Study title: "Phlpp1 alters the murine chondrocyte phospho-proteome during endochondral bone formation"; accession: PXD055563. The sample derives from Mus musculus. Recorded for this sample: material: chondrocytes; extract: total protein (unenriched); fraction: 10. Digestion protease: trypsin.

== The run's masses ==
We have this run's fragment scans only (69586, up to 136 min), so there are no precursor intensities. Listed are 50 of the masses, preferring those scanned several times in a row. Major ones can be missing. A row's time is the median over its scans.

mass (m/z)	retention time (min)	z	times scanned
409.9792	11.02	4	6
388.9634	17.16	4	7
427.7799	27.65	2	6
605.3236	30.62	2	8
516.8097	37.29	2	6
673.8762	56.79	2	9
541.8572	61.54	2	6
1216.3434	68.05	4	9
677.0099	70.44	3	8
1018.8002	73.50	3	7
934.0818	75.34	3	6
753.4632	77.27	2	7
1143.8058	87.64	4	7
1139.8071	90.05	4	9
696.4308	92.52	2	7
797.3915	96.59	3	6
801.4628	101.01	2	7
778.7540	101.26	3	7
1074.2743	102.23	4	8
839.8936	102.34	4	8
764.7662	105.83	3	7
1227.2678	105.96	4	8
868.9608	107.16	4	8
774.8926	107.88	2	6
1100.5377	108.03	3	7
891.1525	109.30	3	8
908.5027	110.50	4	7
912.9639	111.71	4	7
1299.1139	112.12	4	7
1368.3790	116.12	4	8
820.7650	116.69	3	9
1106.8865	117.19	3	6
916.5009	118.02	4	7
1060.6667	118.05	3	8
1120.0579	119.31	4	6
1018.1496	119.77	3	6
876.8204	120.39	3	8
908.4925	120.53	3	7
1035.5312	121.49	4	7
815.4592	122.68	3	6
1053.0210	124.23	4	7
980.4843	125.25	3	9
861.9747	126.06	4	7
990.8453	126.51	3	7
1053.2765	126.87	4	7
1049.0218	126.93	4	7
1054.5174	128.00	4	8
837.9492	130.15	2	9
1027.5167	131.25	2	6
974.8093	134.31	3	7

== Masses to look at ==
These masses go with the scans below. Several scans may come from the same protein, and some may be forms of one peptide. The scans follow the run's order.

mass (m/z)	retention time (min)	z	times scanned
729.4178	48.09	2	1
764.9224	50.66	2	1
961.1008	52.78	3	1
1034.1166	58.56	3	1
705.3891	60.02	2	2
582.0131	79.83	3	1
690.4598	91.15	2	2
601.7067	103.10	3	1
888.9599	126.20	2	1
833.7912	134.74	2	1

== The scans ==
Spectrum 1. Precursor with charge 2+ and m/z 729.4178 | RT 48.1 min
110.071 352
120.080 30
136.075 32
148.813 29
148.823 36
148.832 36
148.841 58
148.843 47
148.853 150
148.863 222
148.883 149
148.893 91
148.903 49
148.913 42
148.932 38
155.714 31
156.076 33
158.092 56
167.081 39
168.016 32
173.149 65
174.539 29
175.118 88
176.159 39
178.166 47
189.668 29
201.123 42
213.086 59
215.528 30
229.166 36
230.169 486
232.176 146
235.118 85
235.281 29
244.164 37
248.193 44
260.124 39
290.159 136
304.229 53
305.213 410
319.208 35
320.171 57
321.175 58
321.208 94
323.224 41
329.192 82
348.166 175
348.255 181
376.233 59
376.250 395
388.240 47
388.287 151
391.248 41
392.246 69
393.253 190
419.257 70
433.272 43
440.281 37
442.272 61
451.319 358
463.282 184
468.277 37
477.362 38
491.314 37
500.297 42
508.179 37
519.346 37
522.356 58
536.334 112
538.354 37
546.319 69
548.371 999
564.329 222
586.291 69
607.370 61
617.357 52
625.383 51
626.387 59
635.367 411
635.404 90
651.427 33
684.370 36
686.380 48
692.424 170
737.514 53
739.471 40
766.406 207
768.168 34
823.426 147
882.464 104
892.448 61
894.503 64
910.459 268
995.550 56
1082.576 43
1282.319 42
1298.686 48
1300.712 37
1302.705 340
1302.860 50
Fragment ions: y(1) at 451.319, y(2) at 548.371, y(3) at 635.404, y(4) at 692.424, y(6) at 894.503, y(7) at 995.550, y(8) at 1082.576, b(1) at 376.250, b(2) at 463.282, b(3) at 564.329, b(4) at 635.367, b(5) at 766.406, b(6) at 823.426, b(7) at 910.459, b(3)-18 at 546.319, b(4)-18 at 617.357, b(7)-18 at 892.448, a(1) at 348.255, a(3) at 536.334, a(4) at 607.370, a(7) at 882.464, int(STA) at 260.124, cleaved tag at 305.213
Shortlist: {"(tmtpro)-ASTAMGSPK(tmtpro)": "firm, 99%"}

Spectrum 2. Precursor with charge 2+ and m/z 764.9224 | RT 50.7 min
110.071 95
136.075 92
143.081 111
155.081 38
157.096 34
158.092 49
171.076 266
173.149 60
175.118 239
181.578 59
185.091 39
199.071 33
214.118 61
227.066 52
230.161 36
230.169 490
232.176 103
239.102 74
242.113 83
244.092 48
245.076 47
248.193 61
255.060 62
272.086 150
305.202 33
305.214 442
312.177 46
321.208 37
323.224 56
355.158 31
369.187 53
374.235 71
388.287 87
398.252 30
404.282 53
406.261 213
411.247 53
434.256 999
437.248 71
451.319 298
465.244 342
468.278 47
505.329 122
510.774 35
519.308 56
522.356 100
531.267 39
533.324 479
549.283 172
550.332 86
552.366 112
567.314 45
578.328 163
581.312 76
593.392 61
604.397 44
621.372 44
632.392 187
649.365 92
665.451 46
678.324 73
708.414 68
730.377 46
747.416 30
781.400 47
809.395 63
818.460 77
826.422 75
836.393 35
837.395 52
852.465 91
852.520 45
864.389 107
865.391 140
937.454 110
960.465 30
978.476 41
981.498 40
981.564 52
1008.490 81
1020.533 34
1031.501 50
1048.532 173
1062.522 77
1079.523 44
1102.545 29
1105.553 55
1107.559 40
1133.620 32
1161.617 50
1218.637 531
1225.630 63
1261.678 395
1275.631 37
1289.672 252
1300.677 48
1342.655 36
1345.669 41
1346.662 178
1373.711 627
Fragment ions: y(1) at 451.319, y(2) at 552.366, y(3) at 665.451, b(1) at 434.256, b(2) at 549.283, b(3) at 678.324, b(5) at 864.389, b(2)-18 at 531.267, a(1) at 406.261, a(5) at 836.393, cleaved tag at 305.214
Shortlist: {"(tmtpro)-EDEGEITK(tmtpro)": "fair, 70%", "something else": "speculative, 30%"}

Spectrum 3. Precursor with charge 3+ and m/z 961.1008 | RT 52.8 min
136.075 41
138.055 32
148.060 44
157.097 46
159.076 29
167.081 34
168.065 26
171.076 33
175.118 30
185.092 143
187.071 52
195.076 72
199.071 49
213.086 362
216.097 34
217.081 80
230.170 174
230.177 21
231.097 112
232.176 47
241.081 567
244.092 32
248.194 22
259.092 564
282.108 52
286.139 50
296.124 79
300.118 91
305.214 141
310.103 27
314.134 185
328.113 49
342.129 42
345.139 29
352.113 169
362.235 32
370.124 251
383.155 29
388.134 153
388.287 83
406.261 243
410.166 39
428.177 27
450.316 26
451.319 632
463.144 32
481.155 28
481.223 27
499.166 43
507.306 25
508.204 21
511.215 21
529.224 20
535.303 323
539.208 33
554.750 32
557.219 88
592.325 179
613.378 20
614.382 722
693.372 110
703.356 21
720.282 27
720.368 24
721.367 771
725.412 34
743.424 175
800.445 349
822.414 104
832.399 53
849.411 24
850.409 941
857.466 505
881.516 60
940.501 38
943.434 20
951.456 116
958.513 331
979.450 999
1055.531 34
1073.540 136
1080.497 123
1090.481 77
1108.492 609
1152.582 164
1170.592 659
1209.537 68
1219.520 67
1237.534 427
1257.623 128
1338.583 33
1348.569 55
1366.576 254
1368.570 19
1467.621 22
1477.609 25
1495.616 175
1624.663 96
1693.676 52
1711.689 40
Fragment ions: y(1) at 451.319, y(2) at 614.382, y(3) at 743.424, y(4) at 800.445, y(5) at 857.466, y(6) at 958.513, y(7) at 1073.540, y(8) at 1170.592, y(9) at 1257.623, b(1) at 406.261, b(2) at 535.303, b(3) at 592.325, b(4) at 721.367, b(5) at 850.409, b(6) at 979.450, b(7) at 1108.492, b(8) at 1237.534, b(9) at 1366.576, b(10) at 1495.616, b(11) at 1624.663, b(12) at 1711.689, y(3)-18 at 725.412, y(6)-18 at 940.501, y(7)-18 at 1055.531, y(8)-18 at 1152.582, b(4)-18 at 703.356, b(5)-18 at 832.399, b(7)-18 at 1090.481, b(8)-18 at 1219.520, b(9)-18 at 1348.569, b(10)-18 at 1477.609, b(12)-18 at 1693.676, a(2) at 507.306, a(4) at 693.372, a(5) at 822.414, a(6) at 951.456, a(7) at 1080.497, a(8) at 1209.537, a(9) at 1338.583, a(10) at 1467.621, int(SP-28) at 157.097, int(TG) at 159.076, int(SP-18) at 167.081, int(SP) at 185.092, int(EG) at 187.071, int(ES-18) at 199.071, int(PD) at 213.086, int(TGG) at 216.097, int(ES) at 217.081, int(EE-28) at 231.097, int(EE-18) at 241.081, int(GGE) at 244.092, int(EE) at 259.092, int(SPD-18) at 282.108, int(ESP-18) at 296.124, int(SPD) at 300.118, int(ESP) at 314.134, int(TGGE) at 345.139, int(EEE-18) at 370.124, int(EEE) at 388.134, int(PDTGG) at 428.177, int(PDTGGE) at 557.219, imm Y at 136.075, cleaved tag at 305.214
Shortlist: {"(tmtpro)-TEGEEEEEEEESPDTGGEYK(tmtpro)": "firm, 99%"}

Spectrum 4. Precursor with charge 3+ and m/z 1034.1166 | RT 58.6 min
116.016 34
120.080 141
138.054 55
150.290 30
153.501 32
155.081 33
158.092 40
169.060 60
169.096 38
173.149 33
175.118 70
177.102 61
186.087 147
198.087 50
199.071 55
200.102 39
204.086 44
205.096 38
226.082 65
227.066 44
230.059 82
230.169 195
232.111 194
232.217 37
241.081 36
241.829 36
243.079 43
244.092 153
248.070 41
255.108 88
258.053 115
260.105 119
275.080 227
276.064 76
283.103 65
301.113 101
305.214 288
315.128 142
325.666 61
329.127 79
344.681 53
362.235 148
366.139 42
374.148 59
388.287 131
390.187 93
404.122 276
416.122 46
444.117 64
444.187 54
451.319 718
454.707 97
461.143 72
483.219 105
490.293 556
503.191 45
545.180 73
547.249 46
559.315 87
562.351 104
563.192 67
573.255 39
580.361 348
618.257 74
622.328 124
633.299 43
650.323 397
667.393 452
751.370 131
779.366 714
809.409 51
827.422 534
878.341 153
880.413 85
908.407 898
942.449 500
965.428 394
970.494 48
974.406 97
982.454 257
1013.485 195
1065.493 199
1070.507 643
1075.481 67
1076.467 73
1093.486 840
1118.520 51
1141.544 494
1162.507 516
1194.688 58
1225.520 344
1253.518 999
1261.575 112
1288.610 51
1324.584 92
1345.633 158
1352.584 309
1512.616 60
Fragment ions: y(1) at 451.319, y(2) at 580.361, y(3) at 667.393, y(4) at 827.422, y(5) at 942.449, y(6) at 1013.485, y(7) at 1070.507, y(8) at 1141.544, y(9) at 1288.610, y(10) at 1345.633, b(1) at 362.235, b(2) at 490.293, b(3) at 650.323, b(4) at 779.366, b(5) at 908.407, b(6) at 965.428, b(7) at 1093.486, b(8) at 1253.518, b(9) at 1352.584, b(10) at 1512.616, y(2)-18 at 562.351, y(4)-18 at 809.409, b(3)-17 at 633.299, b(7)-18 at 1075.481, b(7)-17 at 1076.467, a(3) at 622.328, a(4) at 751.370, a(5) at 880.413, a(7) at 1065.493, a(8) at 1225.520, a(9) at 1324.584, int(GQ-28) at 158.092, int(GF-28) at 177.102, int(GQ) at 186.087, int(AGA) at 200.102, int(GF) at 205.096, int(NE-18) at 226.082, int(C(cam)S-18) at 230.059, int(C(cam)V-28) at 232.111, int(NE) at 244.092, int(C(cam)S) at 248.070, int(C(cam)V) at 260.105, int(C(cam)N) at 275.080, int(DC(cam)) at 276.064, int(NEG-18) at 283.103, int(NEG) at 301.113, int(EGQ) at 315.128, int(VC(cam)N) at 374.148, int(C(cam)NE) at 404.122, int(C(cam)NEG) at 461.143, int(VC(cam)NE) at 503.191, imm F at 120.080, cleaved tag at 305.214
Shortlist: {"(tmtpro)-GQC(cam)EEGQC(cam)VC(cam)NEGFAGADC(cam)SEK(tmtpro)": "firm, 99%"}

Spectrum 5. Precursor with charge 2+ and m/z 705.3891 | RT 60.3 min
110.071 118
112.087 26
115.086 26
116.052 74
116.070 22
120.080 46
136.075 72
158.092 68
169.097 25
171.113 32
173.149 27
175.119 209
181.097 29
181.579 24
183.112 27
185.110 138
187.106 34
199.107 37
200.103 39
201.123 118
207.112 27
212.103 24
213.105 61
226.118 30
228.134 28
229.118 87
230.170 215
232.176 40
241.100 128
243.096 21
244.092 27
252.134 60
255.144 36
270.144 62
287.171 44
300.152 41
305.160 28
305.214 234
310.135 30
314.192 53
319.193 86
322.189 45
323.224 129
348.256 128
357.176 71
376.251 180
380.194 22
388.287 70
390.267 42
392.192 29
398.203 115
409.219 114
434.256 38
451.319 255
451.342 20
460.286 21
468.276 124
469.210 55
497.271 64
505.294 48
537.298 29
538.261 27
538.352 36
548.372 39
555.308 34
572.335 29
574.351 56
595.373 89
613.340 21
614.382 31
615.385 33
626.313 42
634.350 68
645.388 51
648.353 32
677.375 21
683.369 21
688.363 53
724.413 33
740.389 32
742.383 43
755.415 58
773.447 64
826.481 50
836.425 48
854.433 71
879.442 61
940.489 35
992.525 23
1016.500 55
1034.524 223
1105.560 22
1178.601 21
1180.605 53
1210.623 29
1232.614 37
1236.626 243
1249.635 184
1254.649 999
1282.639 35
Fragment ions: y(1) at 175.119, y(2) at 322.189, y(3) at 409.219, y(4) at 538.261, y(7) at 836.425, y(9) at 1034.524, b(1) at 376.251, b(3) at 574.351, b(4) at 645.388, b(5) at 773.447, y(1)-17 at 158.092, y(2)-17 at 305.160, y(3)-17 at 392.192, a(1) at 348.256, imm R-17 at 112.087, imm F at 120.080, cleaved tag at 305.214
Shortlist: {"(tmtpro)-APTAQVESFR": "firm, 99%"}

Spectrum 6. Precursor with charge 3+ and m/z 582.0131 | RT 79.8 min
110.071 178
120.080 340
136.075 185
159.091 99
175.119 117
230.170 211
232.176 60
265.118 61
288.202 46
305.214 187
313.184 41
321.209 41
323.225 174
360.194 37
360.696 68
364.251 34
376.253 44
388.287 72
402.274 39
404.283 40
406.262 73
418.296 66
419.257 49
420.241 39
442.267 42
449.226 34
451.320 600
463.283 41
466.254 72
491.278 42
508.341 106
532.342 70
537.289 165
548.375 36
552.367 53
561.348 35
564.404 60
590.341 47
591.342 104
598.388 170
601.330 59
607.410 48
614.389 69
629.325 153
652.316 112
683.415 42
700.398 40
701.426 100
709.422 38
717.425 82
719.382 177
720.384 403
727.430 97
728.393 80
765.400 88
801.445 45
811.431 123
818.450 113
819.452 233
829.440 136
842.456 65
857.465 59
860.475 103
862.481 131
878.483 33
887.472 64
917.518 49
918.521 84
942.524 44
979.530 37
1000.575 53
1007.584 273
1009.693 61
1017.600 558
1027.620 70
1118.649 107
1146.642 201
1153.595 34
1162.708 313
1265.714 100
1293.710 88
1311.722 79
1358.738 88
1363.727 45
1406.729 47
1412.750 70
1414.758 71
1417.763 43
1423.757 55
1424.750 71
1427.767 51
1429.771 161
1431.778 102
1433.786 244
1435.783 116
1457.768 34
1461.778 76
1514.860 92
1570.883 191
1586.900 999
Fragment ions: y(1) at 451.320, y(2) at 598.388, y(3) at 727.430, y(4) at 842.456, b(7) at 1017.600, b(8) at 1146.642, b(9) at 1293.710, y(3)-18 at 709.422, y(8)-17 at 1153.595, y(9)-18 at 1265.714, b(3)-17 at 614.389, b(4)-17 at 701.426, b(7)-17 at 1000.575, a(8) at 1118.649, imm F at 120.080, cleaved tag at 305.214
Shortlist: {"(tmtpro)-RLGSLADEFK(tmtpro)": "good, 90%"}

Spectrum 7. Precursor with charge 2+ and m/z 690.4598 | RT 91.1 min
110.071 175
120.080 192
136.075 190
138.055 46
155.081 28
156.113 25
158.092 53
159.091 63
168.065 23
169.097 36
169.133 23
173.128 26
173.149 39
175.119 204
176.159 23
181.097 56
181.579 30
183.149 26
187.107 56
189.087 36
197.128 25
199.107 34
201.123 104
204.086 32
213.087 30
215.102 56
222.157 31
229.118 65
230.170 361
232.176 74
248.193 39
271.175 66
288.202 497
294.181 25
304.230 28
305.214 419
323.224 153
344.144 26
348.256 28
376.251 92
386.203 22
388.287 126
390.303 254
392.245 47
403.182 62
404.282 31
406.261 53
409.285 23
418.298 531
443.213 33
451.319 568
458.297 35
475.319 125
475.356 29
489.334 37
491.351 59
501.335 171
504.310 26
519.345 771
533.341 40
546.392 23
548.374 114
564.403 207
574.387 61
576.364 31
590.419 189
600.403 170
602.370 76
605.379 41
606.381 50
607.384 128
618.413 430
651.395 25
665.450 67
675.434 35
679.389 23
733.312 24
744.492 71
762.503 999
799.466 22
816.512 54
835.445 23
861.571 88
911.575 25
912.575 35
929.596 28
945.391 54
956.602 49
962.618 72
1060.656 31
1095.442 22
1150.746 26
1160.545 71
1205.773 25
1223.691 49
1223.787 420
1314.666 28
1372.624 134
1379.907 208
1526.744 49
Fragment ions: y(1) at 451.319, y(2) at 564.403, y(3) at 665.450, y(4) at 762.503, y(5) at 861.571, y(6) at 962.618, b(1) at 418.298, b(2) at 519.345, b(3) at 618.413, b(5) at 816.512, b(6) at 929.596, y(2)-18 at 546.392, y(4)-18 at 744.492, b(2)-18 at 501.335, b(3)-18 at 600.403, a(1) at 390.303, a(2) at 491.351, a(3) at 590.419, p at 1379.907, int(VP-28) at 169.133, int(TV-28) at 173.128, int(PT-18) at 181.097, int(VP) at 197.128, int(PT) at 199.107, int(TV) at 201.123, cleaved tag at 305.214
Shortlist: {"(tmtpro)-LTVPTLK(tmtpro)": "firm, 99%"}

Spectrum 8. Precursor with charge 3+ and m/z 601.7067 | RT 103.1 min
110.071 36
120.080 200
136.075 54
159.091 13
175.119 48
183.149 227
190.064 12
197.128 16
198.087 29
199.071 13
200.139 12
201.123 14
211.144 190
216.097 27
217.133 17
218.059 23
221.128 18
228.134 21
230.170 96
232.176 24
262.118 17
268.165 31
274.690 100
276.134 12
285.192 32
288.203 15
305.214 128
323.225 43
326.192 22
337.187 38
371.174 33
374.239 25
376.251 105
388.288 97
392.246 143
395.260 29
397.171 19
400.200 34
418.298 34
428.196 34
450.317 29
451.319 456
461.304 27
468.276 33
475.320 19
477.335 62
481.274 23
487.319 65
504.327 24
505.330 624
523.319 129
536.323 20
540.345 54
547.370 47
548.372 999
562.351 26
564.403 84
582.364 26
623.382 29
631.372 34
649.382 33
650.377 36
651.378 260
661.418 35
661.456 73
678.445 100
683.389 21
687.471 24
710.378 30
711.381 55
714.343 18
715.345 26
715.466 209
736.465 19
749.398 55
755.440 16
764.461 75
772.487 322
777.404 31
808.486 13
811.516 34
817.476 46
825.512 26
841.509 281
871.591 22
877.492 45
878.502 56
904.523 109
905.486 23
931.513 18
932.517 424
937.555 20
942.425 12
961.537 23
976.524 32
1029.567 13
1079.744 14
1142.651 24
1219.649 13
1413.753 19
Fragment ions: y(1) at 451.319, y(2) at 548.372, y(2)^2 at 274.690, y(3) at 661.456, y(5) at 871.591, b(1) at 392.246, b(2) at 505.330, b(4) at 715.466, b(5) at 772.487, b(6) at 932.517, b(7) at 1029.567, b(8) at 1142.651, b(2)-18 at 487.319, a(2) at 477.335, a(4) at 687.471, a(6) at 904.523, int(IP-28) at 183.149, int(GC(cam)-28) at 190.064, int(IP) at 211.144, int(GC(cam)) at 218.059, int(PLG) at 268.165, int(C(cam)PL) at 371.174, int(PLGC(cam)) at 428.196, cleaved tag at 305.214
Shortlist: {"(tmtpro)-SIPLGC(cam)PLLPK(tmtpro)": "firm, 99%"}
Another precursor seems to contribute: (tmtpro)-AFQINTFNLK(tmtpro) (3+, m/z 602.03): b(2) at 523.319, y(2) at 564.403, b(3) at 651.378, y(3) at 678.445, b(4) at 764.461, y(4) at 825.512, b(5) at 878.502

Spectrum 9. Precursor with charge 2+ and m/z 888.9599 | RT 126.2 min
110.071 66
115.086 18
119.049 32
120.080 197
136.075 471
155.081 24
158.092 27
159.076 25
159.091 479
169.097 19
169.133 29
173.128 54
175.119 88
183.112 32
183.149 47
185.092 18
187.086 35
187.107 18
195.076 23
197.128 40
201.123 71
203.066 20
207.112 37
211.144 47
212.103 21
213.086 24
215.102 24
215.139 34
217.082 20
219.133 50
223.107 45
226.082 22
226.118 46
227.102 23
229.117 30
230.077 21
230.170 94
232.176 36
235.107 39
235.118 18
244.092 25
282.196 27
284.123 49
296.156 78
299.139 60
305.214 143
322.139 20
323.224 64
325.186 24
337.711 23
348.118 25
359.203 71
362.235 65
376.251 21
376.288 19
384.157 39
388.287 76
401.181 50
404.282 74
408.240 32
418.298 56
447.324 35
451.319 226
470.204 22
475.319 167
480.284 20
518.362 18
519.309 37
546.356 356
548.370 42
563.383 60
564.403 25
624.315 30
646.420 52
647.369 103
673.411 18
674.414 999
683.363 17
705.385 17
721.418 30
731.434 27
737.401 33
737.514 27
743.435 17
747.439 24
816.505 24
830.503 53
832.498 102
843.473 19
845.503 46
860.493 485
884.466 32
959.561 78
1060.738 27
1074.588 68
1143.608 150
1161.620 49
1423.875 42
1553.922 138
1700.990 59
Fragment ions: y(2) at 219.133, b(1) at 362.235, b(2) at 475.319, b(3) at 546.356, b(4) at 674.414, b(5) at 860.493, b(6) at 959.561, b(7) at 1074.588, b(8) at 1161.620, y(2)-18 at 201.123, b(5)-17 at 843.473, b(8)-18 at 1143.608, a(2) at 447.324, a(3) at 518.362, a(4) at 646.420, a(5) at 832.498, int(AS) at 159.076, int(VD-28) at 187.107, int(DS) at 203.066, int(YA-28) at 207.112, int(VD) at 215.102, int(YA) at 235.107, int(YAS) at 322.139, int(WVD) at 401.181, imm Y at 136.075, imm W at 159.091, cleaved tag at 305.214
Shortlist: {"(tmtpro)-GLAQWVDSYYASL": "firm, 99%"}

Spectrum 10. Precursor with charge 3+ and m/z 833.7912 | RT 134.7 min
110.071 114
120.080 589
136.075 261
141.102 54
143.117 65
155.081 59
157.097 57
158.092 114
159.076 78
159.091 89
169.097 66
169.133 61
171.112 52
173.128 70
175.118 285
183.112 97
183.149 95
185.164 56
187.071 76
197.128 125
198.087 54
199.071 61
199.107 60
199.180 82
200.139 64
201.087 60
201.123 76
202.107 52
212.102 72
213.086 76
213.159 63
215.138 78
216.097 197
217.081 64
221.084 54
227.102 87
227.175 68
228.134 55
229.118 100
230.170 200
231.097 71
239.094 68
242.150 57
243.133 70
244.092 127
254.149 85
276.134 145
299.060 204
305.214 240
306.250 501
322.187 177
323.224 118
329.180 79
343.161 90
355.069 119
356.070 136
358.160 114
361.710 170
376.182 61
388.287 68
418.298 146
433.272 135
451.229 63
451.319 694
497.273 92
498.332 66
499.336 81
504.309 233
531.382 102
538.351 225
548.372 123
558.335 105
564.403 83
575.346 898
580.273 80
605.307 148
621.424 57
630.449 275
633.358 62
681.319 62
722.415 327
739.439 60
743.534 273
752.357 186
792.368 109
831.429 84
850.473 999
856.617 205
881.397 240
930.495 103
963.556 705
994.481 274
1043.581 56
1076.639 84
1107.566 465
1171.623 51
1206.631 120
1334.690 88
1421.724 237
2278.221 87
Fragment ions: y(1) at 175.118, y(2) at 322.187, y(3) at 451.229, y(4) at 580.273, y(5) at 681.319, y(6) at 752.357, y(7) at 881.397, y(8) at 994.481, y(9) at 1107.566, y(10) at 1206.631, y(11) at 1334.690, y(12) at 1421.724, b(1) at 433.272, b(2) at 504.309, b(3) at 575.346, b(4) at 722.415, b(5) at 850.473, b(6) at 963.556, b(7) at 1076.639, y(1)-17 at 158.092, int(IS-28) at 173.128, int(IS-18) at 183.112, int(VI-28) at 185.164, int(SQ-18) at 198.087, int(LI-28) at 199.180, int(QV-28) at 200.139, int(EA) at 201.087, int(IS) at 201.123, int(TE-18) at 213.086, int(VI) at 213.159, int(LE-28) at 215.138, int(SQ) at 216.097, int(LI) at 227.175, int(QV) at 228.134, int(TE) at 231.097, int(QL) at 242.150, int(LE) at 243.133, int(FQ) at 276.134, int(ISQ) at 329.180, imm F at 120.080, cleaved tag at 305.214
Shortlist: {"(tmtpro)-QAAFQLISQVILEATEEFR selected as M+2": "firm, 99%"}

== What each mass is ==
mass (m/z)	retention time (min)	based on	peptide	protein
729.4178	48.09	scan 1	(tmtpro)-ASTAMGSPK(tmtpro)	a variant or close relative of Tnc
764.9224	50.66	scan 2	(tmtpro)-EDEGEITK(tmtpro) (uncertain)	Tnc, if the peptide is right
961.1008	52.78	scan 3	(tmtpro)-TEGEEEEEEEESPDTGGEYK(tmtpro)	Xrcc6
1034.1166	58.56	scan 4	(tmtpro)-GQC(cam)EEGQC(cam)VC(cam)NEGFAGADC(cam)SEK(tmtpro)	Tnc
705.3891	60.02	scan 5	(tmtpro)-APTAQVESFR	Tnc
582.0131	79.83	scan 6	(tmtpro)-RLGSLADEFK(tmtpro)	Xrcc6
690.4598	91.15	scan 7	(tmtpro)-LTVPTLK(tmtpro)	Xrcc6
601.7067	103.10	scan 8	(tmtpro)-SIPLGC(cam)PLLPK(tmtpro)	Akap1
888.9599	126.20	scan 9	(tmtpro)-GLAQWVDSYYASL	Akap1
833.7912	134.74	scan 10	(tmtpro)-QAAFQLISQVILEATEEFR selected as M+2	Akap1

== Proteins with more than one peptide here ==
- Scans 1, 4 and 5: 3 peptides of Tenascin (Tnc, Q80YX1) or of its close relatives. Scan 2 may belong here too.
- Scans 3, 6 and 7: 3 peptides of X-ray repair cross-complementing protein 6 (Xrcc6, P23475). These scans cover residues 10-29, 515-524 and 574-580 of its 608 residues.
- Scans 8, 9 and 10: 3 peptides of A-kinase anchor protein 1, mitochondrial (Akap1, O08715). These scans cover residues 138-148, 308-326 and 845-857 of its 857 residues.